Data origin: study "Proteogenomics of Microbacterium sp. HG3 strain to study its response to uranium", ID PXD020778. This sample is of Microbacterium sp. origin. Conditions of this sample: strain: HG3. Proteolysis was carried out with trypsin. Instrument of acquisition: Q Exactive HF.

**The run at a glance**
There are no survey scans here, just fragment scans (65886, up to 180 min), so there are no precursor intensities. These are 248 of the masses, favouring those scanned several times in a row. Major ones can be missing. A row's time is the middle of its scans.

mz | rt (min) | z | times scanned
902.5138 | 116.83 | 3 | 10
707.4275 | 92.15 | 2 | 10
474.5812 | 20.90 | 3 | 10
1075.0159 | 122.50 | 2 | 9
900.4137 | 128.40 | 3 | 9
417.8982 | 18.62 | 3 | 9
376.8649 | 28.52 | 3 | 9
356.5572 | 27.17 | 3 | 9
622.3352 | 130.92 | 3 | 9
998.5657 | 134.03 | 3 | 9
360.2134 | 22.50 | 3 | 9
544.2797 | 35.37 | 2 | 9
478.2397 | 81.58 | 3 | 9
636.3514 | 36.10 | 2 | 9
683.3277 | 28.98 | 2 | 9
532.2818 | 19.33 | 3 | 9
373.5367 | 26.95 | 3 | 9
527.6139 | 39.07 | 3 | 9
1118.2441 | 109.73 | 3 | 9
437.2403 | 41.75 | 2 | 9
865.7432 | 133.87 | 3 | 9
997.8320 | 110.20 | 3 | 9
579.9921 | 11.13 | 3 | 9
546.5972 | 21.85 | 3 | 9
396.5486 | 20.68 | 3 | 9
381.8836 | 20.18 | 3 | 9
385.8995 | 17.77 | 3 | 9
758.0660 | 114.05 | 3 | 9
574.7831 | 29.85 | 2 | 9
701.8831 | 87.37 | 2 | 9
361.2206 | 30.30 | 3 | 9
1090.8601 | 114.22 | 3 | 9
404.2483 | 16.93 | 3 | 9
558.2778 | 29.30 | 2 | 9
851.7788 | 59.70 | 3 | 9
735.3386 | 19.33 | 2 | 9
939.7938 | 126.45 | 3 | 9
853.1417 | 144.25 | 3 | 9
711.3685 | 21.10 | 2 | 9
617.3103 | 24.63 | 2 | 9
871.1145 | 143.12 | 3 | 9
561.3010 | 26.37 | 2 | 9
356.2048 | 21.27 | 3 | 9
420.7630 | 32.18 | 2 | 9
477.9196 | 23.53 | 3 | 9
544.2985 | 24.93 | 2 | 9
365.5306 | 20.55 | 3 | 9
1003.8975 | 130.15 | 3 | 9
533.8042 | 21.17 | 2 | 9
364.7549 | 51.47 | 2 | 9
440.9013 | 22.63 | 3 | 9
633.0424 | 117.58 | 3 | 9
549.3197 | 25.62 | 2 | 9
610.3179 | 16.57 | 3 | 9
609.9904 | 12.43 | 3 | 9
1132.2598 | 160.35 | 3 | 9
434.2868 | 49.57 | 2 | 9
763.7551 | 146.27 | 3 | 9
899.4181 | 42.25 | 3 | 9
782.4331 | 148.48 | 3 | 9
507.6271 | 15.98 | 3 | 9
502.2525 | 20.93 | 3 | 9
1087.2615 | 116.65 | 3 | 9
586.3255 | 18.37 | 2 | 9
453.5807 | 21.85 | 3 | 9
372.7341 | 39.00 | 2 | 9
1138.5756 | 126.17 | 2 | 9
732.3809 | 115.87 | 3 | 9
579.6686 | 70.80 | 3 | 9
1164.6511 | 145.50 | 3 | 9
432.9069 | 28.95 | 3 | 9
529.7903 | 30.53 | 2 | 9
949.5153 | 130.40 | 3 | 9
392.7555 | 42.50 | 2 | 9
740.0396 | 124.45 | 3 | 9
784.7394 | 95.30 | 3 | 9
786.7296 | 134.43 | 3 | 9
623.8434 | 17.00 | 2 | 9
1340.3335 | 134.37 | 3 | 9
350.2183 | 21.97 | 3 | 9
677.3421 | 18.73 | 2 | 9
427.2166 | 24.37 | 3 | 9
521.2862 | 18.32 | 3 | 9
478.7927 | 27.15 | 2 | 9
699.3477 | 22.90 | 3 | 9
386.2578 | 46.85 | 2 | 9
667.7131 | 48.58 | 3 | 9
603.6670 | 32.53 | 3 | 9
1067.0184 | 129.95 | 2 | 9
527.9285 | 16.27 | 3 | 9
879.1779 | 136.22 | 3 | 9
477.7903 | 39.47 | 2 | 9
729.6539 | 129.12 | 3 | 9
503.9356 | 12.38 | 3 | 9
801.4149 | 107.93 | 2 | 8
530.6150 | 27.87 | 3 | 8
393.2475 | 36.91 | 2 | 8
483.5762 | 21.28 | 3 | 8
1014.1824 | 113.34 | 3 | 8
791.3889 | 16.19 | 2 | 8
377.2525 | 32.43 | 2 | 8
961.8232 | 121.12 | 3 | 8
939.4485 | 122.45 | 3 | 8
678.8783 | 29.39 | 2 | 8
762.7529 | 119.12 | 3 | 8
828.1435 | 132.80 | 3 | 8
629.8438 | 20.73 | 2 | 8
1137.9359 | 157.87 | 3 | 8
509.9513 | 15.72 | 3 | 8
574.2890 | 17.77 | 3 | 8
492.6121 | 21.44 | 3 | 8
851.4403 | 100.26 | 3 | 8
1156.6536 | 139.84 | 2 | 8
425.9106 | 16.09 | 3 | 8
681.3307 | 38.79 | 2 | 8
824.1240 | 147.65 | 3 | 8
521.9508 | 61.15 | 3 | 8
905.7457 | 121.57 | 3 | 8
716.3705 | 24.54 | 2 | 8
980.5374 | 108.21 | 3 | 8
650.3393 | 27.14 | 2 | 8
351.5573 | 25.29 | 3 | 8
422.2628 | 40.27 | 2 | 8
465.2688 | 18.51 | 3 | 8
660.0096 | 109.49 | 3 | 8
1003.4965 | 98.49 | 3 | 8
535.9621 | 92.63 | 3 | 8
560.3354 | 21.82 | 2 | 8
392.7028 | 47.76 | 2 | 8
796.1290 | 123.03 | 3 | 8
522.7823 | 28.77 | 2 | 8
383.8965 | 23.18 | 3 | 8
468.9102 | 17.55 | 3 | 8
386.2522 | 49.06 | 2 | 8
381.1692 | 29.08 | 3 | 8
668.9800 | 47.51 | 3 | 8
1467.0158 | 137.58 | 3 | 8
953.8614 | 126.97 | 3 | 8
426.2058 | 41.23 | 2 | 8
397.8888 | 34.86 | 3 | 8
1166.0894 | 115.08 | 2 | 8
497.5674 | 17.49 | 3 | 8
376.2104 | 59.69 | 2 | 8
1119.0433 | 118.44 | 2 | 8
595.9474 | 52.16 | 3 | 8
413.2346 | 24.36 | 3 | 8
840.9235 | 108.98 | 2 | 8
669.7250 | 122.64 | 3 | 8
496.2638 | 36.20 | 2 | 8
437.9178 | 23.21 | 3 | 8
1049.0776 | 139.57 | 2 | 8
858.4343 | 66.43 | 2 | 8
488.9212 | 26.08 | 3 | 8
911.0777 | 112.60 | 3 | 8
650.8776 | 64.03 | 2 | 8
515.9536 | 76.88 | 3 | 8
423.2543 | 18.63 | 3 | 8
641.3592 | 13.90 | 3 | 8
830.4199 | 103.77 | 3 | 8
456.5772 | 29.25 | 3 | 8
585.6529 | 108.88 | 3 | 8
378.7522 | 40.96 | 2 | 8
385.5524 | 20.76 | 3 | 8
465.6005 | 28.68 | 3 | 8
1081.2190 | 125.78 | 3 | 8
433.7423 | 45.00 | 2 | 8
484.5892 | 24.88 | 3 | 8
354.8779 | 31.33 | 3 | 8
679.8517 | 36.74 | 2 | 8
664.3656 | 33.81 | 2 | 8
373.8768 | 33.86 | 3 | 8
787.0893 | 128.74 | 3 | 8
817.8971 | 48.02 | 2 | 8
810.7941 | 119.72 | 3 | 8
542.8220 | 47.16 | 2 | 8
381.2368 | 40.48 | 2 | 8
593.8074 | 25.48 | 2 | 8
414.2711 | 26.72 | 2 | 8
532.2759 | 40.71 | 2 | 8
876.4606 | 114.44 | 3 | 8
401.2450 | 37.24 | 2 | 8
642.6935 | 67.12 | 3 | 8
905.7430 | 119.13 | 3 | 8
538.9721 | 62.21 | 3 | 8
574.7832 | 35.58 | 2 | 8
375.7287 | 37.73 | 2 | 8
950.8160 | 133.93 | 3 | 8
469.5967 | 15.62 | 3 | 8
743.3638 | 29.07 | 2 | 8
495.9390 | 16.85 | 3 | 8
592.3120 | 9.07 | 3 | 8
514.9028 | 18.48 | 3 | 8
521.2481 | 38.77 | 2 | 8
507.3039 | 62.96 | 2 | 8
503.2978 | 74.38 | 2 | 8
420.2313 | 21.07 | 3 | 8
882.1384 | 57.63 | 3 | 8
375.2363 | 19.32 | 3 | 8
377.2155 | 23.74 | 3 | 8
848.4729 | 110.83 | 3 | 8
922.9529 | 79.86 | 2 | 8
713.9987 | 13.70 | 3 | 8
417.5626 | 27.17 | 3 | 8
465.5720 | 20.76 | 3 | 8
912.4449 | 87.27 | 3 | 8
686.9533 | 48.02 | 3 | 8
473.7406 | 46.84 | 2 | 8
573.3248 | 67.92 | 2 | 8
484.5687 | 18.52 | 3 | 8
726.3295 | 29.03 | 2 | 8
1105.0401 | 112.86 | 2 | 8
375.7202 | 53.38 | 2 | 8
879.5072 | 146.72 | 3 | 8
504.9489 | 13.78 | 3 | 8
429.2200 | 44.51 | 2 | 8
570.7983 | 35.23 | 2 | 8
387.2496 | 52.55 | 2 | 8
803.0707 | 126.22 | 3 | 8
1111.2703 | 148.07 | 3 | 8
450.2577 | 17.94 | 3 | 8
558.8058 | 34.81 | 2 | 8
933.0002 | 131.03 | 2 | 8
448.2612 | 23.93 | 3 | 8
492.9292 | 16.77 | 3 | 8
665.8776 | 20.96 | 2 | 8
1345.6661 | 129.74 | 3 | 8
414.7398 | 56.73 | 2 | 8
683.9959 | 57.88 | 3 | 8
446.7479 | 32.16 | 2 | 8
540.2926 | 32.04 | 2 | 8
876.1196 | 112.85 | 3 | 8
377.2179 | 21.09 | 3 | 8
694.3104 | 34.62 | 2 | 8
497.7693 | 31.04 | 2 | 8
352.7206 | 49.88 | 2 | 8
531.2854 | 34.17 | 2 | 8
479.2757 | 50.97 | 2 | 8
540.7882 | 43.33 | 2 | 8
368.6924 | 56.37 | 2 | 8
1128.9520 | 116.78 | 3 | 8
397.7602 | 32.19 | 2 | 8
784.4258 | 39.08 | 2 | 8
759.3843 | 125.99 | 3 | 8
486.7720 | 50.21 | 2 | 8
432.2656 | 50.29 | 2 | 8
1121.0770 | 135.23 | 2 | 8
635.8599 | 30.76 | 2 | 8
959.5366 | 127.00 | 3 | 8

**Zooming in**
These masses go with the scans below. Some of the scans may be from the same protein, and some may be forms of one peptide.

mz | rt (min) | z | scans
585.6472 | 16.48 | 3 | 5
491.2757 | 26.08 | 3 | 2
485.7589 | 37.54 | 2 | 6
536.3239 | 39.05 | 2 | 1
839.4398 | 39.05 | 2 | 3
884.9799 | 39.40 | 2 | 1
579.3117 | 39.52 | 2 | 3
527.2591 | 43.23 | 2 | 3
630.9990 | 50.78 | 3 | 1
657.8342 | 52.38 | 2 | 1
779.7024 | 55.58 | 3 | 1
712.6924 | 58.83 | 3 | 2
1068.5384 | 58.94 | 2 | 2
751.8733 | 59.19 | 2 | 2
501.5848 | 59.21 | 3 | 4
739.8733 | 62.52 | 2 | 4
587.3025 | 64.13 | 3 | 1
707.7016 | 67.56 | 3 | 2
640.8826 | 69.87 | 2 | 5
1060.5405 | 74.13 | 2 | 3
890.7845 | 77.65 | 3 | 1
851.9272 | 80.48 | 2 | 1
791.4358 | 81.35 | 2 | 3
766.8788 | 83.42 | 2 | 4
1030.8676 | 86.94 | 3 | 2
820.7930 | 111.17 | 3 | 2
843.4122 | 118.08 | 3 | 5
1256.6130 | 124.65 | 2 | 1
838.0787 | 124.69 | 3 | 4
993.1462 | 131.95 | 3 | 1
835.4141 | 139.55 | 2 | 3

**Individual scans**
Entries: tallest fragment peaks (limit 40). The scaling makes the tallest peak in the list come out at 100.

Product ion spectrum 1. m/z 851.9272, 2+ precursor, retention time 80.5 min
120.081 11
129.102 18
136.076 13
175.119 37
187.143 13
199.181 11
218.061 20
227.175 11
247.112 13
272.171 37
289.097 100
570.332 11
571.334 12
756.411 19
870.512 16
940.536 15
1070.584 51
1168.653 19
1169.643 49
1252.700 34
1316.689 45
Peak annotations: b3 = 289.10, y1 = 175.12, y2 = 272.17, b2 = 218.06, y11 = 1168.65, y7 = 756.41, y9 = 940.54, internal VM(+15.99) = 247.11, y6 = 570.33
Leading candidate: C(+57.02)GAVM(+15.99)VEALWAAGVPR
ID confidence: almost certain, 99%
Competing matches: none close
Source protein: L-glutamate gamma-semialdehyde dehydrogenase (F6W70_01005, A0AAD3ZZ11, Microbacterium maritypicum)

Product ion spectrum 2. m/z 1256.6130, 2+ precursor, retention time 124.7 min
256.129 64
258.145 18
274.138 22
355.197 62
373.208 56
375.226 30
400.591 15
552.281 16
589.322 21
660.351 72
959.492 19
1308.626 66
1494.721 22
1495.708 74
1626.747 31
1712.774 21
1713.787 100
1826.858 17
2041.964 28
Peak annotations: y6 = 660.35, y12 = 1308.63, b3-H2O = 256.13, b4-H2O = 355.20, b4 = 373.21, y3 = 375.23, y13 = 1494.72, b3 = 274.14, y15 = 1712.77, y5 = 589.32, y9 = 959.49, y2-H2O = 258.15
Leading candidate: VSSVVSQLSMWSFDEAVADVVEK
ID confidence: highly likely, 90%
Competing matches: none close
Source protein: L-glutamate gamma-semialdehyde dehydrogenase (F6W70_01005, A0AAD3ZZ11, Microbacterium maritypicum)

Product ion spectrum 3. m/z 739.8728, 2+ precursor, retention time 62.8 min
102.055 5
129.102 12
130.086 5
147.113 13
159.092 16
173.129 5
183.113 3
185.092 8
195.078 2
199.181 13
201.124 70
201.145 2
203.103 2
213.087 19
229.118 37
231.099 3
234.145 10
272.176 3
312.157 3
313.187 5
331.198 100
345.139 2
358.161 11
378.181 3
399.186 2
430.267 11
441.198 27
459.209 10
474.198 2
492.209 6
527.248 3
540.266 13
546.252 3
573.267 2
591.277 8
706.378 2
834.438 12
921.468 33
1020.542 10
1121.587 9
Peak annotations: y3 = 331.20, a2 = 201.12, b2 = 229.12, y9 = 921.47, b4-H2O = 441.20, internal ET-H2O = 213.09, y1 = 147.11, b5-H2O = 540.27, y1-H2O = 129.10, y8 = 834.44, y4 = 430.27, b3 = 358.16, y2 = 234.15, y10 = 1020.54, b4 = 459.21, y11 = 1121.59, internal PS = 185.09, y3-H2O = 313.19, immonium E = 102.06, y1-NH3 = 130.09, internal ET = 231.10, y6 = 706.38, internal ET-CO = 203.10, internal SGAE = 345.14
Leading candidate: DLETVSGAEFVPSK
ID confidence: almost certain, 99%
Competing matches: none close
Source protein: L-glutamate gamma-semialdehyde dehydrogenase (F6W70_01005, A0AAD3ZZ11, Microbacterium maritypicum)

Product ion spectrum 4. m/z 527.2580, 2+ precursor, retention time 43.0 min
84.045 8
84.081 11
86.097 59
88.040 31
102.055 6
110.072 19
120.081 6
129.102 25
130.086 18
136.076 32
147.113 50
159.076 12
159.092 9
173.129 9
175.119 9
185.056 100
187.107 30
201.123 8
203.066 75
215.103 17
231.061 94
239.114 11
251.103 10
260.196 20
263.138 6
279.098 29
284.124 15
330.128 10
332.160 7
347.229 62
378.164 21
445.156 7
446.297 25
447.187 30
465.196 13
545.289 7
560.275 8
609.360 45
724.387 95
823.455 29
Peak annotations: y6 = 724.39, b2 = 231.06, a2 = 203.07, y3 = 347.23, immonium L/I = 86.10, y1 = 147.11, y5 = 609.36, immonium Y = 136.08, a1 = 88.04, internal VS = 187.11, internal DY = 279.10, y7 = 823.46, y4 = 446.30, y1-H2O = 129.10, internal VDY = 378.16, y2 = 260.20, y1-NH3 = 130.09, internal DV = 215.10, internal DYVS = 465.20, immonium K-NH3 = 84.08, b3 = 330.13, internal DY-CO = 251.10, internal SI-CO = 173.13, internal SI = 201.12, b4 = 445.16, internal YV = 263.14
Leading candidate: DDVDYVSIK
ID confidence: almost certain, 99%
Competing matches: none close
Source protein: L-glutamate gamma-semialdehyde dehydrogenase (F6W70_01005, A0AAD3ZZ11, Microbacterium maritypicum)

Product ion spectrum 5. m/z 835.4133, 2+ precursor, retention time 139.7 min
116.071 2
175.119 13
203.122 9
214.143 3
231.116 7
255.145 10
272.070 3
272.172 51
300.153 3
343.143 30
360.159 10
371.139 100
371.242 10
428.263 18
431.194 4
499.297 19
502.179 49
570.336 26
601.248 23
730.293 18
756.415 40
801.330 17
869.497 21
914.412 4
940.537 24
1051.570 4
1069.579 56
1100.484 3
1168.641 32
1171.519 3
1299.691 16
Compared with scan 1, this peptide measures about 33.03 Da lighter. Shared peaks include scan 1's y1, y2, y6, y7, y9 and y11.
Peak annotations: b4 = 371.14, y10 = 1069.58, y2 = 272.17, b5 = 502.18, y7 = 756.42, y11 = 1168.64, a4 = 343.14, y6 = 570.34, y9 = 940.54, b6 = 601.25, y8 = 869.50, y5 = 499.30, b7 = 730.29, y4 = 428.26, b8 = 801.33, y12 = 1299.69, y1 = 175.12, y2-NH3 = 255.15, internal MVE = 360.16, y3 = 371.24, internal VM-CO = 203.12, internal VM = 231.12, b9 = 914.41, y10-H2O = 1051.57, internal MVEA = 431.19, internal VEA = 300.15, b3 = 272.07, b10 = 1100.48, b11 = 1171.52
Leading candidate: C(+39.99)GAVMVEALWAAGVPR
ID confidence: more likely than not, 70%
Competing matches: none close
Source protein: L-glutamate gamma-semialdehyde dehydrogenase (F6W70_01005, A0AAD3ZZ11, Microbacterium maritypicum), if the peptide is right

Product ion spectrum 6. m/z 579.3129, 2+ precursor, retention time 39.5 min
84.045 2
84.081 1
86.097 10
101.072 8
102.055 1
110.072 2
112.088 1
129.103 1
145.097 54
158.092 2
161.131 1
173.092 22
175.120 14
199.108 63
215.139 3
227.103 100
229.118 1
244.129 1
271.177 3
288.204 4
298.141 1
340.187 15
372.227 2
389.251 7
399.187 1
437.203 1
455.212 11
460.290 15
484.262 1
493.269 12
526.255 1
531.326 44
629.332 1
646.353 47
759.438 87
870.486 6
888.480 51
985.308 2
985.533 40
Peak annotations: internal PE = 227.10, y7 = 759.44, internal PE-CO = 199.11, a2 = 145.10, y8 = 888.48, y6 = 646.35, y5 = 531.33, y9 = 985.53, b2 = 173.09, y4 = 460.29, internal PEL = 340.19, y1 = 175.12, y9^2 = 493.27, internal PELD = 455.21, immonium L/I = 86.10, y3 = 389.25, y2 = 288.20, internal TL = 215.14, y2-NH3 = 271.18, immonium E-H2O = 84.05, y1-NH3 = 158.09, y3-NH3 = 372.23, immonium E = 102.06, internal PELDA = 526.26, y6-NH3 = 629.33, y9-H2O^2 = 484.26, b4 = 399.19, internal APE = 298.14, internal LD = 229.12, internal AAT = 244.13, immonium R-NH3 = 112.09
Leading candidate: TAPELDAATLR
ID confidence: almost certain, 99%
Competing matches: none close

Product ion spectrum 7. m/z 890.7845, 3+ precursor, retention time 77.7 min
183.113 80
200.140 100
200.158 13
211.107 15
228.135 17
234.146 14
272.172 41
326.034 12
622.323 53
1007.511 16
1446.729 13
Peak annotations: a2 = 200.14, y6 = 622.32, b2 = 228.14, y10 = 1007.51, b2-NH3 = 211.11, y2 = 234.15
Leading candidate: QVGDDGGVVLALTSDHVTGNLPYGASK
ID confidence: about even, 60%
Competing matches: none close

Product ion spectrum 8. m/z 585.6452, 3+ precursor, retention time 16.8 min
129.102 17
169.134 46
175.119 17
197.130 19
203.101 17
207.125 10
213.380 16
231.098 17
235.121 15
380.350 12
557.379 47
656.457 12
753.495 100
Peak annotations: y7 = 753.50, y5 = 557.38, internal PV-CO = 169.13, internal PV = 197.13, a2 = 203.10, y1 = 175.12, b2 = 231.10, internal PH = 235.12, internal PH-CO = 207.13
Leading candidate: TEEHSPSPHPVIAVVR
ID confidence: highly likely, 90%
Competing matches: none close

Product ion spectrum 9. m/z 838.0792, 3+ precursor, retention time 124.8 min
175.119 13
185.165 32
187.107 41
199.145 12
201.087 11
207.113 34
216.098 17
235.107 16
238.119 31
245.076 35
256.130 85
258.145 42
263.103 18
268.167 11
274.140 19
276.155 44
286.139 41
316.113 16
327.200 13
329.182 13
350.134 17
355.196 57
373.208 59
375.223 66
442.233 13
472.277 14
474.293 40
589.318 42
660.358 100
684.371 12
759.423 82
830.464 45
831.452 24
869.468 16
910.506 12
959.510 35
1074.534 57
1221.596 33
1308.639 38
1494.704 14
Same neutral mass as scan 2, in a different charge state and at about the same time. The peaks in common include that scan's b3, b4, y3, y5, y6, y9, y12 and y13.
Peak annotations: y6 = 660.36, b3-H2O = 256.13, y7 = 759.42, y3 = 375.22, b4 = 373.21, y10 = 1074.53, b4-H2O = 355.20, y8 = 830.46, y2 = 276.16, y2-H2O = 258.15, y5 = 589.32, internal VAD = 286.14, b2 = 187.11, y4 = 474.29, y12 = 1308.64, internal DE = 245.08, y9 = 959.51, internal SF-CO = 207.11, y11 = 1221.60, b3 = 274.14, internal FD = 263.10, internal SFD = 350.13, internal SQ = 216.10, internal DEA = 316.11, internal SF = 235.11, b9-H2O = 869.47, y13 = 1494.70, b5 = 472.28, internal SQL = 329.18, internal VV = 199.15, internal EA = 201.09
Leading candidate: VSSVVSQLSMWSFDEAVADVVEK
ID confidence: almost certain, 99%
Competing matches: none close
Source protein: L-glutamate gamma-semialdehyde dehydrogenase (F6W70_01005, A0AAD3ZZ11, Microbacterium maritypicum)

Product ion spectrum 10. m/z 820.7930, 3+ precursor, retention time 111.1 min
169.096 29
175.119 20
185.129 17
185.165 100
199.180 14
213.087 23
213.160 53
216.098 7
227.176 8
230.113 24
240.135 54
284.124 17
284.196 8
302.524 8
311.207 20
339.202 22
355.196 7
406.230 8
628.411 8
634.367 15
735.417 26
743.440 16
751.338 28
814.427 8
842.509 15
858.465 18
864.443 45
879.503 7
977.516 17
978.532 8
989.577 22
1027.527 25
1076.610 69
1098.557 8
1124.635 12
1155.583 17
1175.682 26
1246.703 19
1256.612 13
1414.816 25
Peak annotations: a2 = 185.17, b2 = 213.16, y7 = 864.44, y6 = 735.42, y8 = 1027.53, internal TGA = 230.11, y1 = 175.12, y10 = 1155.58, y5 = 634.37, y11 = 1256.61, b3 = 284.20, y9 = 1098.56, b9 = 879.50
Leading candidate: LVAGPAVDRVILTGAYETAQLFR
ID confidence: almost certain, 99%
Competing matches: none close
Source protein: L-glutamate gamma-semialdehyde dehydrogenase (F6W70_01005, A0AAD3ZZ11, Microbacterium maritypicum)

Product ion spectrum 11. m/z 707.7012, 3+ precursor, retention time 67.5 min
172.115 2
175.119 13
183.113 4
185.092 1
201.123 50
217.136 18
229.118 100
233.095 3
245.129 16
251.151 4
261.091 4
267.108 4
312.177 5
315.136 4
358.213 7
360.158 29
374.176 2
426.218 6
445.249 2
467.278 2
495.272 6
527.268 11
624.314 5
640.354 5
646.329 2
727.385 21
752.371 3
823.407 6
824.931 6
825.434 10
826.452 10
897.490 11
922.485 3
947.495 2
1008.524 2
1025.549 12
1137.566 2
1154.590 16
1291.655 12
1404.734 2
Peak annotations: b2 = 229.12, a2 = 201.12, b3 = 360.16, y6 = 727.39, internal ML-CO = 217.14, internal ML = 245.13, y10 = 1154.59, y1 = 175.12, y9 = 1025.55, y11 = 1291.66, y8 = 897.49, y4 = 527.27, y14^2 iso1 = 825.43, y7 = 826.45, internal LPF = 358.21, y3 = 426.22, y14^2 = 824.93, internal PFLH = 495.27, y2 = 312.18, internal PFLHE = 624.31, y5 = 640.35, internal EM = 261.09, internal HE = 267.11, internal LH = 251.15, internal PFLHEQ = 752.37, internal EM-CO = 233.10, y10-NH3 = 1137.57, y12 = 1404.73, y9-NH3 = 1008.52, y11^2 = 646.33, internal EML = 374.18
Leading candidate: VEMLPFLHEQAVSITNHR
ID confidence: almost certain, 99%
Competing matches: none close
Source protein: L-glutamate gamma-semialdehyde dehydrogenase (F6W70_01005, A0AAD3ZZ11, Microbacterium maritypicum)

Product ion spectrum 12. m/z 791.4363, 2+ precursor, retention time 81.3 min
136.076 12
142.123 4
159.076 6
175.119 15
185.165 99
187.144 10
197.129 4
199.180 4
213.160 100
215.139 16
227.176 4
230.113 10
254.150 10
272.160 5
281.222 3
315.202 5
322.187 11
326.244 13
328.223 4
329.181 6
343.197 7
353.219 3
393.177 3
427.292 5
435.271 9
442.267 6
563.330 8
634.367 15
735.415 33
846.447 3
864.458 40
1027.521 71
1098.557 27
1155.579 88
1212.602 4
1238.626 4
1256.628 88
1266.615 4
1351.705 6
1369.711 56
Relative to scan 10, this peptide measures about 878.50 Da lighter. Recurring here: that scan's y1, y5, y6, y7, y8, y9, y10 and y11.
Peak annotations: b2 = 213.16, a2 = 185.17, y10 = 1155.58, y11 = 1256.63, y8 = 1027.52, y12 = 1369.71, y7 = 864.46, y6 = 735.42, y9 = 1098.56, internal LT = 215.14, y1 = 175.12, y5 = 634.37, b3 = 326.24, immonium Y = 136.08, y2 = 322.19, internal TGA = 230.11, internal LTG-H2O = 254.15, internal LT-CO = 187.14, y3 = 435.27, y4 = 563.33, internal LTGA = 343.20, y12-H2O = 1351.71, internal TG = 159.08, b4 = 427.29, internal LTG = 272.16, y11-H2O = 1238.63, internal IL = 227.18, internal ILT = 328.22, internal LT-H2O = 197.13, internal IL-CO = 199.18, internal TGAY = 393.18, y7-H2O = 846.45
Leading candidate: VILTGAYETAQLFR
ID confidence: almost certain, 99%
Competing matches: none close
Source protein: L-glutamate gamma-semialdehyde dehydrogenase (F6W70_01005, A0AAD3ZZ11, Microbacterium maritypicum)

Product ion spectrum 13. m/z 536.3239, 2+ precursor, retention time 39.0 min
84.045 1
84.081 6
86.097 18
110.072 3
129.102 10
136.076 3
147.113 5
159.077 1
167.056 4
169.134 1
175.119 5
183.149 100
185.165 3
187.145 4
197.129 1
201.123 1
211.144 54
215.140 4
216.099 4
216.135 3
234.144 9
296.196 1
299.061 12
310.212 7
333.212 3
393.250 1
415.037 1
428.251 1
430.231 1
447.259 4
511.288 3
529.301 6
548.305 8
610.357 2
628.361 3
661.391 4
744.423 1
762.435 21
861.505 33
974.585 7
Peak annotations: a2 = 183.15, b2 = 211.14, y8 = 861.51, y7 = 762.44, immonium L/I = 86.10, y1-H2O = 129.10, y2 = 234.14, y5 = 548.31, y9 = 974.59, b3 = 310.21, immonium K-NH3 = 84.08, y1 = 147.11, internal TN = 216.10, y6 = 661.39, y4 = 447.26, internal TL-CO = 187.15, internal TL = 215.14, y3 = 333.21, y2-H2O = 216.14, y7-H2O = 744.42, internal LTNV = 428.25, internal VT = 201.12, internal TL-H2O = 197.13, b4-H2O = 393.25, y4-NH3 = 430.23
Leading candidate: PIVTLTNVSK
ID confidence: almost certain, 99%
Competing matches: none close

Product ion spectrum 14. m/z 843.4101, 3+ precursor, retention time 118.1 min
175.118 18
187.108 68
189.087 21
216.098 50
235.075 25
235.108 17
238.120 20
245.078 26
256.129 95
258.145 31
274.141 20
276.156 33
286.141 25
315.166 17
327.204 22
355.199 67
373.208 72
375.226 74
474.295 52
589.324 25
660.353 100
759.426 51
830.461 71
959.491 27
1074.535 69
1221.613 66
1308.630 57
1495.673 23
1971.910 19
Against scan 9, the neutral mass is about 15.99 Da heavier. The peaks in common include scan 9's y5, y6, y7, y8, y9, y10, y11 and y12.
Peak annotations: y6 = 660.35, b3-H2O = 256.13, y3 = 375.23, b4 = 373.21, y8 = 830.46, y10 = 1074.54, b2 = 187.11, b4-H2O = 355.20, y11 = 1221.61, y12 = 1308.63, y4 = 474.30, y7 = 759.43, internal SQ = 216.10, y2 = 276.16, y2-H2O = 258.15, y9 = 959.49, internal DE = 245.08, internal VAD = 286.14, y5 = 589.32, internal SM(+15.99) = 235.08, b3 = 274.14, internal SF = 235.11, internal VSQ = 315.17
Leading candidate: VSSVVSQLSM(+15.99)WSFDEAVADVVEK
ID confidence: almost certain, 99%
Competing matches: none close
Source protein: L-glutamate gamma-semialdehyde dehydrogenase (F6W70_01005, A0AAD3ZZ11, Microbacterium maritypicum)

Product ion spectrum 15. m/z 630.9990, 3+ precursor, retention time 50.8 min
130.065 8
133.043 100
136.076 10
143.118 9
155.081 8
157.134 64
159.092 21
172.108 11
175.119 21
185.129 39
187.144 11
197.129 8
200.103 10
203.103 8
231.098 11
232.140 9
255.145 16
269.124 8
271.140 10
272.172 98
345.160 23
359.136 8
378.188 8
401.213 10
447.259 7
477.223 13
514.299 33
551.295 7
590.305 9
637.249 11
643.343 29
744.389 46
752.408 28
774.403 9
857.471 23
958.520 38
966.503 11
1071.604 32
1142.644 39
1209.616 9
Peak annotations: y7 = 752.41, immonium W = 159.09, a2 = 172.11, y9 = 966.50, b2 = 200.10, b3 = 271.14, y11 = 1209.62, y4 = 447.26, b7-H2O = 551.30
Leading candidate: QAAIGAGIGWDVPAHSVNK
ID confidence: highly likely, 90%
Competing matches: none close
Source protein: Probable acetyl-CoA acetyltransferase (MLI01_30240, A0A4Y4BBD5, Microbacterium maritypicum)
Probably co-isolated: LAC(+57.02)PNGHALTLTEIEPR/3 at m/z 631.33, with y1 = 175.12, b2 = 185.13, y2 = 272.17, b3 = 345.16, y3 = 401.21, y4 = 514.30, y5 = 643.34, y6 = 744.39, y7 = 857.47, y8 = 958.52, y9 = 1071.60, y10 = 1142.64

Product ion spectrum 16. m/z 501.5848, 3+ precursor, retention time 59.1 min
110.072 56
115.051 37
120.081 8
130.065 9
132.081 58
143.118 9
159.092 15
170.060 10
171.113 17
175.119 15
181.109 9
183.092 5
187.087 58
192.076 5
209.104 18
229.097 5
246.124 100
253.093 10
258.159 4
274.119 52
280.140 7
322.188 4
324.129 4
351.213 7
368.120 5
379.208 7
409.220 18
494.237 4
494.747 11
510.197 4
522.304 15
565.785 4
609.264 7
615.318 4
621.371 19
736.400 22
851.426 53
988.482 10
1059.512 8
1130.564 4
Peak annotations: a2 = 246.12, immonium H = 110.07, y7 = 851.43, b2 = 274.12, y6 = 736.40, y5 = 621.37, y3 = 409.22, internal AH = 209.10, internal VA = 171.11, y4 = 522.30, y1 = 175.12, immonium W = 159.09, y8^2 = 494.75, y8 = 988.48, internal HD = 253.09, internal VA-CO = 143.12, internal AH-CO = 181.11, immonium F = 120.08, internal AAH = 280.14, internal VAAH = 379.21, internal HDD = 368.12, y10 = 1130.56, y11^2 = 615.32, internal AHD = 324.13, y10^2 = 565.79, y2 = 322.19
Leading candidate: SWVAAHDDVLSFR
ID confidence: almost certain, 99%
Competing matches: none close
Source protein: NADP-dependent isocitrate dehydrogenase (NMQ05_05555, A0ACD4B8W8, Microbacterium maritypicum)

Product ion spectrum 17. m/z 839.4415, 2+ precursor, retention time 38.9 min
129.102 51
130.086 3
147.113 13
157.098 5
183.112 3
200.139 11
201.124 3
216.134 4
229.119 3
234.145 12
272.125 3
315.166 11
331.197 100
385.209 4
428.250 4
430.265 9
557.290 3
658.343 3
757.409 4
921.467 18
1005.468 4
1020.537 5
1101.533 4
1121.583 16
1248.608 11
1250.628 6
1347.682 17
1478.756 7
Relative to scan 3, the neutral mass is about 199.14 Da heavier. The peaks in common include scan 3's y1, y2, y3, y4, y9, y10 and y11. Moved by the same mass: scan 3's b2 to 428.25 (b4 here), b3 to 557.29 (b5 here), b4 to 658.34 (b6 here).
Peak annotations: y3 = 331.20, y1-H2O = 129.10, y9 = 921.47, b13 = 1347.68, y11 = 1121.58, y1 = 147.11, y2 = 234.15, b2 = 200.14, b12 = 1248.61, b3 = 315.17, y4 = 430.27, y12 = 1250.63, y10 = 1020.54, y2-H2O = 216.13, b11 = 1101.53, b4 = 428.25, b7 = 757.41, b6 = 658.34, internal DL = 229.12, y1-NH3 = 130.09, b5 = 557.29, internal TV = 201.12, b2-NH3 = 183.11
Leading candidate: AKDLETVSGAEFVPSK
ID confidence: almost certain, 99%
Competing matches: none close
Source protein: L-glutamate gamma-semialdehyde dehydrogenase (F6W70_01005, A0AAD3ZZ11, Microbacterium maritypicum)

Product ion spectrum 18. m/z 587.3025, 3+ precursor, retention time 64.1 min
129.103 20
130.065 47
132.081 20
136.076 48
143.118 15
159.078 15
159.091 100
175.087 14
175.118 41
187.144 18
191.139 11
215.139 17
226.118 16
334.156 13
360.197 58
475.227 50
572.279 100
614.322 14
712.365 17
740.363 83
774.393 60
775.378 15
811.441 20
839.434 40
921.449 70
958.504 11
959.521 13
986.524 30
Peak annotations: immonium W = 159.09, b6 = 572.28, b8 = 740.36, y7 = 921.45, y6 = 774.39, y3 = 360.20, y4 = 475.23, y1 = 175.12, b9 = 839.43, b10 = 986.52, a9 = 811.44, internal FW = 334.16, a10 = 958.50
Leading candidate: ARATGDPAVFWLDANR
ID confidence: highly likely, 90%
Competing matches: none close
Source protein: NADP-dependent isocitrate dehydrogenase (NMQ05_05555, A0ACD4B8W8, Microbacterium maritypicum)

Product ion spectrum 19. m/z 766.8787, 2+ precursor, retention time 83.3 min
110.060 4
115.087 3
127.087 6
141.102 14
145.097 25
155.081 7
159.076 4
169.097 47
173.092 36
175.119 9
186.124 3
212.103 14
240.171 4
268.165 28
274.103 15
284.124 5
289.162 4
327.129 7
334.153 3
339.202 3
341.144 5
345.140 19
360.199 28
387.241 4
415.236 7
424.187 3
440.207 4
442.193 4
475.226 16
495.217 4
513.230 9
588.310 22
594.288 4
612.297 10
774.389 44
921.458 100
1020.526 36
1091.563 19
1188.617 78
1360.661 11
Compared with scan 18, this peptide measures about 227.14 Da lighter. Recurring here: that scan's y1, y3, y4, y6 and y7. Moved by the same mass: scan 18's b6 to 345.14 (b4 here), b8 to 513.23 (b6 here), b9 to 612.30 (b7 here).
Peak annotations: y7 = 921.46, y10 = 1188.62, internal PA = 169.10, y6 = 774.39, y8 = 1020.53, b2 = 173.09, internal PAV = 268.17, y3 = 360.20, a2 = 145.10, y5 = 588.31, b4 = 345.14, y9 = 1091.56, y4 = 475.23, internal TGD = 274.10, b3-H2O = 212.10, internal PA-CO = 141.10, y12 = 1360.66, b7 = 612.30, y1 = 175.12, b6 = 513.23, b4-H2O = 327.13, b2-H2O = 155.08, internal PAVF = 415.24, internal DPA = 284.12, internal GDPA = 341.14, y2 = 289.16, b5 = 442.19, b6-H2O = 495.22, b7-H2O = 594.29, internal TG = 159.08, internal FW = 334.15, b5-H2O = 424.19
Leading candidate: ATGDPAVFWLDANR
ID confidence: almost certain, 99%
Competing matches: none close
Source protein: NADP-dependent isocitrate dehydrogenase (NMQ05_05555, A0ACD4B8W8, Microbacterium maritypicum)

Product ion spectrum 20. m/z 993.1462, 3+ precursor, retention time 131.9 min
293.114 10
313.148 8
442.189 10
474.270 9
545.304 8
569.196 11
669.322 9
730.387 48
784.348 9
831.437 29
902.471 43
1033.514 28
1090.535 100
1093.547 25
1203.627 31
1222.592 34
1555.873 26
Peak annotations: y11 = 1090.54, y7 = 730.39, y9 = 902.47, b13 = 1222.59, y12 = 1203.63, y8 = 831.44, y10 = 1033.51, b12 = 1093.55, internal EYEM(+15.99) = 569.20, internal EY = 293.11, b8 = 669.32, b9 = 784.35, y4 = 474.27, y5 = 545.30
Leading candidate: GVADPTGADPLVEYEM(+15.99)LLGMATGQAEAVR
ID confidence: highly likely, 90%
Competing matches: none close
Source protein: L-glutamate gamma-semialdehyde dehydrogenase (F6W70_01005, A0AAD3ZZ11, Microbacterium maritypicum)

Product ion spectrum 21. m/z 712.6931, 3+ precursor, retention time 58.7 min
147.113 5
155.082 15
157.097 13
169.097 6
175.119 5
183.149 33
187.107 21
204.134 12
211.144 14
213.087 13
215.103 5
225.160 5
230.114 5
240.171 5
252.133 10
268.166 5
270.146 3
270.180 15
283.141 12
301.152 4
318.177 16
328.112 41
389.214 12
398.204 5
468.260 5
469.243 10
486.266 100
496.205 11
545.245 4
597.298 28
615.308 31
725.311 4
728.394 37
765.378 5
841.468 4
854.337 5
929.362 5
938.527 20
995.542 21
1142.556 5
Peak annotations: y5 = 486.27, internal PDD = 328.11, y7 = 728.39, internal LP-CO = 183.15, y6 = 615.31, y10 = 995.54, y2-NH3 = 187.11, y9 = 938.53, y3 = 318.18, internal GP = 155.08, b3 = 270.18, internal LP = 211.14, b2 = 157.10, internal PD = 213.09, y2 = 204.13, internal PAN = 283.14, y4 = 389.21, internal PDDPA = 496.21, y5-NH3 = 469.24, internal PAT-H2O = 252.13, internal PA = 169.10, y1 = 147.11, internal GLP = 268.17, b8 = 765.38, internal TQ = 230.11, internal PATQ = 398.20, y3-NH3 = 301.15, internal PAT = 270.15
Leading candidate: VGLPDDPATQM(+15.99)GPIIEPANGK
ID confidence: almost certain, 99%
Competing matches: none close
Source protein: L-glutamate gamma-semialdehyde dehydrogenase (F6W70_01005, A0AAD3ZZ11, Microbacterium maritypicum)

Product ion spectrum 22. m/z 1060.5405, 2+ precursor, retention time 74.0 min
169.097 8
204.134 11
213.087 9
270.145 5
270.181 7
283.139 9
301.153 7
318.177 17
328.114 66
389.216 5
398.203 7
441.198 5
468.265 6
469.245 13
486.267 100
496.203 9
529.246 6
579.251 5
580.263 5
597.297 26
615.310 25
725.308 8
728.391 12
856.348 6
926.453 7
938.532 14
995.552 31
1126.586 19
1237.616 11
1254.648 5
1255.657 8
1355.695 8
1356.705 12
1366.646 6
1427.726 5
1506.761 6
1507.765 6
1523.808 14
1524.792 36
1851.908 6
Relative to scan 21, this peptide measures about 15.99 Da lighter. Shared peaks include scan 21's y2, y3, y4, y5, y6, y7, y9 and y10.
Peak annotations: y5 = 486.27, internal PDD = 328.11, y10 = 995.55, y6 = 615.31, y11 = 1126.59, y3 = 318.18, y9 = 938.53, y15 = 1523.81, y5-NH3 = 469.25, y7 = 728.39, y13 iso1 = 1356.71, y2 = 204.13, y12-NH3 = 1237.62, internal PDDPA = 496.20, internal PD = 213.09, internal PAN = 283.14, internal PA = 169.10, y13 = 1355.70, y3-NH3 = 301.15, b3 = 270.18, internal PATQ = 398.20, y15-NH3 iso1 = 1507.77, internal PATQM = 529.25, y15-NH3 = 1506.76, y12 = 1254.65, internal LPDD = 441.20, y4 = 389.22, internal PAT = 270.15
Leading candidate: VGLPDDPATQMGPIIEPANGK
ID confidence: almost certain, 99%
Competing matches: none close
Source protein: L-glutamate gamma-semialdehyde dehydrogenase (F6W70_01005, A0AAD3ZZ11, Microbacterium maritypicum)

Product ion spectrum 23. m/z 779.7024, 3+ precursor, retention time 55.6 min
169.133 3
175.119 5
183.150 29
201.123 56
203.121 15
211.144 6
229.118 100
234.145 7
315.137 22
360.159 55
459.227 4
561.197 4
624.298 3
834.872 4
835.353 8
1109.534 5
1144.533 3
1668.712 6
Peak annotations: b2 = 229.12, a2 = 201.12, b3 = 360.16, internal PI-CO = 183.15, y2 = 234.15, internal PI = 211.14, y16^2 = 834.87, b4 = 459.23, internal PSC(+57.02)TD = 561.20, y6 = 624.30
Leading candidate: DLMVPIPSC(+57.02)TDKNGNATSAMSK
ID confidence: highly likely, 90%
Competing matches: none close

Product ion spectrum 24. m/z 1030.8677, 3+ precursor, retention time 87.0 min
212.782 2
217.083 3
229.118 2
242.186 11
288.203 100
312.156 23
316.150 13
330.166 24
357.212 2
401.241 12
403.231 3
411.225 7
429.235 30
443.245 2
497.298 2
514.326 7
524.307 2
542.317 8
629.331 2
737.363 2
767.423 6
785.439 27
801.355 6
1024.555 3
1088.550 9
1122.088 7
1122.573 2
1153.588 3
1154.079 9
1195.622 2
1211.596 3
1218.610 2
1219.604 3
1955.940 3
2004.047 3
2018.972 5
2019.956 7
Peak annotations: y2 = 288.20, b4 = 429.24, b7 = 785.44, b3 = 330.17, b3-H2O = 312.16, internal SEV = 316.15, a4 = 401.24, internal LK = 242.19, y9 = 1088.55, b5 = 542.32, b4-H2O = 411.23, a5 = 514.33, b7-H2O = 767.42, internal SE = 217.08, b22^2 = 1153.59, y3 = 403.23, y9-CH4SO = 1024.56, internal LKD = 357.21, internal EV = 229.12, b5-H2O = 524.31, y5 = 629.33
Leading candidate: LSEVLKDPNGLAFTVGFVDGVM(+15.99)RPEDLR
ID confidence: highly likely, 90%
Competing matches: none close
Source protein: L-glutamate gamma-semialdehyde dehydrogenase (F6W70_01005, A0AAD3ZZ11, Microbacterium maritypicum)

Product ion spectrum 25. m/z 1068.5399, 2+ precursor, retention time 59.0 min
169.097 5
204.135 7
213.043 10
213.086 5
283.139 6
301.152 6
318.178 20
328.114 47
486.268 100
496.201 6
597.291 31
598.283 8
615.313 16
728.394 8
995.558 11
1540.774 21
The same neutral mass as scan 21, in a different charge state and at about the same time. Recurring here: scan 21's y2, y3, y5, y6, y7 and y10.
Peak annotations: y5 = 486.27, internal PDD = 328.11, b6 = 597.29, y3 = 318.18, y6 = 615.31, y10 = 995.56, y7 = 728.39, y6-NH3 = 598.28, y2 = 204.14, internal PAN = 283.14, y3-NH3 = 301.15, internal PD = 213.09, internal PA = 169.10
Leading candidate: VGLPDDPATQM(+15.99)GPIIEPANGK
ID confidence: highly likely, 90%
Competing matches: none close
Source protein: L-glutamate gamma-semialdehyde dehydrogenase (F6W70_01005, A0AAD3ZZ11, Microbacterium maritypicum)

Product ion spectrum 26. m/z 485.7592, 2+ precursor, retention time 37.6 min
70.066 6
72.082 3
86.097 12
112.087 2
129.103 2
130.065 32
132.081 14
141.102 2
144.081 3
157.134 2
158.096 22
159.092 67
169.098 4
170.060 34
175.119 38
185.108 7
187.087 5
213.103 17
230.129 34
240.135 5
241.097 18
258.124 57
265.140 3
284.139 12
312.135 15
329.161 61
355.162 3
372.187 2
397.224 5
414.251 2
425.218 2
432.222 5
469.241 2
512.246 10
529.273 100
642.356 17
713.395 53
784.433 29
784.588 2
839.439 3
Peak annotations: y5 = 529.27, immonium W = 159.09, b3 = 329.16, b2 = 258.12, y7 = 713.40, y1 = 175.12, a2 = 230.13, y8 = 784.43, y6 = 642.36, immonium L/I = 86.10, y5-NH3 = 512.25, immonium P = 70.07, internal PAA = 240.14, y4 = 432.22, internal PA = 169.10, internal PAAD = 355.16, y5^2 = 265.14, immonium R-NH3 = 112.09, internal PA-CO = 141.10
Leading candidate: WAALPAADR
ID confidence: almost certain, 99%
Competing matches: none close
Source protein: L-glutamate gamma-semialdehyde dehydrogenase (F6W70_01005, A0AAD3ZZ11, Microbacterium maritypicum)

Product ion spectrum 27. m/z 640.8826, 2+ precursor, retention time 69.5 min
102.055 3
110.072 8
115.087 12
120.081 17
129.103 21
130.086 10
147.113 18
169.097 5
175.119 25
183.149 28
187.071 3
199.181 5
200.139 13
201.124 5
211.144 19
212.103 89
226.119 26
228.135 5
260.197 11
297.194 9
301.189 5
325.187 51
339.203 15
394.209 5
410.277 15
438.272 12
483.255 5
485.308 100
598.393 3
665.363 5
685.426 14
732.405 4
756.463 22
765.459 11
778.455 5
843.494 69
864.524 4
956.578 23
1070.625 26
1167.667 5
Peak annotations: y4 = 485.31, internal PN = 212.10, y8 = 843.49, b3 = 325.19, a2 = 183.15, internal PQ = 226.12, y10 = 1070.63, y9 = 956.58, y7 = 756.46, y1-H2O = 129.10, b2 = 211.14, y1 = 147.11, internal IPQ = 339.20, a4 = 410.28, y6 = 685.43, internal NI-CO = 200.14, b4 = 438.27, y2 = 260.20, y1-NH3 = 130.09, a3 = 297.19, internal IS = 201.12, internal NI = 228.14, internal PNISA = 483.26, y11 = 1167.67, b7-H2O = 665.36, y5 = 598.39
Leading candidate: LPNISASIPQLK
ID confidence: almost certain, 99%
Competing matches: none close
Source protein: NADP-dependent isocitrate dehydrogenase (NMQ05_05555, A0ACD4B8W8, Microbacterium maritypicum)

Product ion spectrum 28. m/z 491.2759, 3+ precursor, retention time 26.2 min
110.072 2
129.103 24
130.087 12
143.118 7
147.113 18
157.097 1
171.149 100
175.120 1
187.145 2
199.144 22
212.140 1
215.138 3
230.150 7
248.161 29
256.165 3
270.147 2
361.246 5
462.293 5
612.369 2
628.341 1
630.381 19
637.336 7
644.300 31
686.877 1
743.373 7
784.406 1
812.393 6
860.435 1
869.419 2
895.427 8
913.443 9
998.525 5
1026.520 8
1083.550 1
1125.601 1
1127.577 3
Peak annotations: a2 = 171.15, y2 = 248.16, y1-H2O = 129.10, b2 = 199.14, y6 = 630.38, y1 = 147.11, y1-NH3 = 130.09, y12^2 = 637.34, y2-H2O = 230.15, y3 = 361.25, y9-H2O = 998.53, y4 = 462.29, internal TL = 215.14, b3 = 256.17, internal TL-CO = 187.15, y6-H2O = 612.37, internal PAT = 270.15, y13^2 = 686.88, y12-H2O^2 = 628.34, internal VG = 157.10, y8 = 860.44
Leading candidate: VVGISRDDPATLTK
ID confidence: almost certain, 99%
Competing matches: none close

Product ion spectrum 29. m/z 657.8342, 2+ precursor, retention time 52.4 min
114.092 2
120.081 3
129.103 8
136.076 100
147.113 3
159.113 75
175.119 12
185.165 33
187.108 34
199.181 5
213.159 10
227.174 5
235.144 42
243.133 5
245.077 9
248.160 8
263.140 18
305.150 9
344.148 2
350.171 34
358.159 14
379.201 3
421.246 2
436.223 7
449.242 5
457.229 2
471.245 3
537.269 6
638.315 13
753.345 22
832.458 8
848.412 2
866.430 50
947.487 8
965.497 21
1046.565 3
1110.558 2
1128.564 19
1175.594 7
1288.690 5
Peak annotations: immonium Y = 136.08, a2 = 159.11, y8 = 866.43, internal VY-CO = 235.14, b2 = 187.11, b3 = 350.17, internal VL-CO = 185.17, y7 = 753.35, y9 = 965.50, y10 = 1128.56, internal VY = 263.14, y6 = 638.32, internal VL = 213.16, y2 = 248.16, y1-H2O = 129.10, y9-H2O = 947.49, y4 = 436.22, y5 = 537.27, b4 = 449.24, y1 = 147.11, y3 = 379.20, y10-H2O = 1110.56, a4 = 421.25, y8-H2O = 848.41
Leading candidate: SVYVLDTTGMTK
ID confidence: almost certain, 99%
Competing matches: none close
Source protein: Cytochrome c biogenesis protein ResB (MLI01_20580, A0A4Y4BBB3, Microbacterium maritypicum)

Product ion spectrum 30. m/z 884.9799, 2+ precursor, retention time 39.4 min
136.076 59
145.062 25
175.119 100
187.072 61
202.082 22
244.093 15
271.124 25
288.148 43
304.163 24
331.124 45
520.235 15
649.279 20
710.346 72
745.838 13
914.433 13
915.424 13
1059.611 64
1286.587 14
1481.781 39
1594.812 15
Peak annotations: y1 = 175.12, b6 = 710.35, y10 = 1059.61, b2 = 288.15, b14 = 1481.78, b2-NH3 = 271.12, b15 = 1594.81
Leading candidate: MRHGLDTISVTGNVLR
ID confidence: highly likely, 90%
Competing matches: none close
Source protein: NADP-dependent isocitrate dehydrogenase (NMQ05_05555, A0ACD4B8W8, Microbacterium maritypicum)
Probably co-isolated: SGGEYSDQPLQPPRPDYDESEER/3 at m/z 884.39, with b2 = 145.06, b3 = 202.08, y2 = 304.16, b4 = 331.12, y4 = 520.24, y5 = 649.28

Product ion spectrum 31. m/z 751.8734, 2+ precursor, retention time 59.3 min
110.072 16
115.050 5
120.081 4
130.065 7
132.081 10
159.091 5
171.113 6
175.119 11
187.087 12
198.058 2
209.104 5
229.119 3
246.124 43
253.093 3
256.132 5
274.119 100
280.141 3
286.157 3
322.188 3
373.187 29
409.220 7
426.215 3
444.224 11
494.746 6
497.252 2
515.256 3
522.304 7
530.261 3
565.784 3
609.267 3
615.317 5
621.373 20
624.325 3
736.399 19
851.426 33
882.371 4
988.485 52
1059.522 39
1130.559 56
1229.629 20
The same neutral mass as scan 16, in a different charge state and at about the same time. Recurring here: scan 16's y5, y6, y7, y8, y8^2, y10, y10^2 and y11^2.
Peak annotations: b2 = 274.12, y10 = 1130.56, y8 = 988.49, a2 = 246.12, y9 = 1059.52, y7 = 851.43, b3 = 373.19, y5 = 621.37, y11 = 1229.63, y6 = 736.40, immonium H = 110.07, y1 = 175.12, b4 = 444.22, y3 = 409.22, y4 = 522.30, y8^2 = 494.75, internal VA = 171.11, internal AH = 209.10, y11^2 = 615.32, immonium W = 159.09, immonium F = 120.08, b8 = 882.37, y10^2 = 565.78, internal HD = 253.09, y2 = 322.19, y7^2 = 426.22, internal AAH = 280.14, b5 = 515.26, internal WV = 286.16, y9^2 = 530.26, b5-H2O = 497.25
Leading candidate: SWVAAHDDVLSFR
ID confidence: almost certain, 99%
Competing matches: none close
Source protein: NADP-dependent isocitrate dehydrogenase (NMQ05_05555, A0ACD4B8W8, Microbacterium maritypicum)

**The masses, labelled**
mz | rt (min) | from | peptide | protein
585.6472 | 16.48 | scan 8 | TEEHSPSPHPVIAVVR | -
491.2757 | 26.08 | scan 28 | VVGISRDDPATLTK | -
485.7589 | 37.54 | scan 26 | WAALPAADR | L-glutamate gamma-semialdehyde dehydrogenase (A0AAD3ZZ11)
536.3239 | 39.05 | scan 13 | PIVTLTNVSK | -
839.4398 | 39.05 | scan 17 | AKDLETVSGAEFVPSK | L-glutamate gamma-semialdehyde dehydrogenase (A0AAD3ZZ11)
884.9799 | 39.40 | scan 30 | MRHGLDTISVTGNVLR | NADP-dependent isocitrate dehydrogenase (A0ACD4B8W8)
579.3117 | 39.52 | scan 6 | TAPELDAATLR | -
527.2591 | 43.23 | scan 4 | DDVDYVSIK | L-glutamate gamma-semialdehyde dehydrogenase (A0AAD3ZZ11)
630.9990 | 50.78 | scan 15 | QAAIGAGIGWDVPAHSVNK | Probable acetyl-CoA acetyltransferase (A0A4Y4BBD5)
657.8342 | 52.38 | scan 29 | SVYVLDTTGMTK | Cytochrome c biogenesis protein ResB (A0A4Y4BBB3)
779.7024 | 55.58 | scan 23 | DLMVPIPSC(+57.02)TDKNGNATSAMSK | -
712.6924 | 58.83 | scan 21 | VGLPDDPATQM(+15.99)GPIIEPANGK | L-glutamate gamma-semialdehyde dehydrogenase (A0AAD3ZZ11)
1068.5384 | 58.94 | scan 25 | VGLPDDPATQM(+15.99)GPIIEPANGK | L-glutamate gamma-semialdehyde dehydrogenase (A0AAD3ZZ11)
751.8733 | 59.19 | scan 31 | SWVAAHDDVLSFR | NADP-dependent isocitrate dehydrogenase (A0ACD4B8W8)
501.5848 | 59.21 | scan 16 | SWVAAHDDVLSFR | NADP-dependent isocitrate dehydrogenase (A0ACD4B8W8)
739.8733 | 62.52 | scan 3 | DLETVSGAEFVPSK | L-glutamate gamma-semialdehyde dehydrogenase (A0AAD3ZZ11)
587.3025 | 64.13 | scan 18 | ARATGDPAVFWLDANR | NADP-dependent isocitrate dehydrogenase (A0ACD4B8W8)
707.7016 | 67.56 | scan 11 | VEMLPFLHEQAVSITNHR | L-glutamate gamma-semialdehyde dehydrogenase (A0AAD3ZZ11)
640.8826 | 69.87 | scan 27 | LPNISASIPQLK | NADP-dependent isocitrate dehydrogenase (A0ACD4B8W8)
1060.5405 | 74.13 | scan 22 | VGLPDDPATQMGPIIEPANGK | L-glutamate gamma-semialdehyde dehydrogenase (A0AAD3ZZ11)
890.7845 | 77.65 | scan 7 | QVGDDGGVVLALTSDHVTGNLPYGASK (uncertain) | -
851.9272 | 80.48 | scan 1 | C(+57.02)GAVM(+15.99)VEALWAAGVPR | L-glutamate gamma-semialdehyde dehydrogenase (A0AAD3ZZ11)
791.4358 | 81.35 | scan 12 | VILTGAYETAQLFR | L-glutamate gamma-semialdehyde dehydrogenase (A0AAD3ZZ11)
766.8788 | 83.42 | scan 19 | ATGDPAVFWLDANR | NADP-dependent isocitrate dehydrogenase (A0ACD4B8W8)
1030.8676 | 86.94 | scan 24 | LSEVLKDPNGLAFTVGFVDGVM(+15.99)RPEDLR | L-glutamate gamma-semialdehyde dehydrogenase (A0AAD3ZZ11)
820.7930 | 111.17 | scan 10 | LVAGPAVDRVILTGAYETAQLFR | L-glutamate gamma-semialdehyde dehydrogenase (A0AAD3ZZ11)
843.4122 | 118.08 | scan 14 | VSSVVSQLSM(+15.99)WSFDEAVADVVEK | L-glutamate gamma-semialdehyde dehydrogenase (A0AAD3ZZ11)
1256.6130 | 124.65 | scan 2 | VSSVVSQLSMWSFDEAVADVVEK | L-glutamate gamma-semialdehyde dehydrogenase (A0AAD3ZZ11)
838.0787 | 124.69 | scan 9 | VSSVVSQLSMWSFDEAVADVVEK | L-glutamate gamma-semialdehyde dehydrogenase (A0AAD3ZZ11)
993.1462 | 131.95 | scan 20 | GVADPTGADPLVEYEM(+15.99)LLGMATGQAEAVR | L-glutamate gamma-semialdehyde dehydrogenase (A0AAD3ZZ11)
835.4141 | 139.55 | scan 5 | C(+39.99)GAVMVEALWAAGVPR (uncertain) | L-glutamate gamma-semialdehyde dehydrogenase (A0AAD3ZZ11), if the peptide is right

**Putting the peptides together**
- Scans 1, 2, 3, 4, 9, 10, 11, 12, 14, 17, 20, 21, 22, 24, 25 and 26: 12 peptides of L-glutamate gamma-semialdehyde dehydrogenase (F6W70_01005, A0AAD3ZZ11, Microbacterium maritypicum). These scans cover residues 38-65, 171-202, 362-390, 544-552, 603-618, 658-673, 690-712, 788-808 and 1127-1144 of its 1156 residues. Scan 5 may belong here too.
- Scans 16, 18, 19, 27, 30 and 31: 5 peptides of NADP-dependent isocitrate dehydrogenase (NMQ05_05555, A0ACD4B8W8, Microbacterium maritypicum). These scans cover residues 83-94, 187-199, 475-490 and 530-545 of its 739 residues.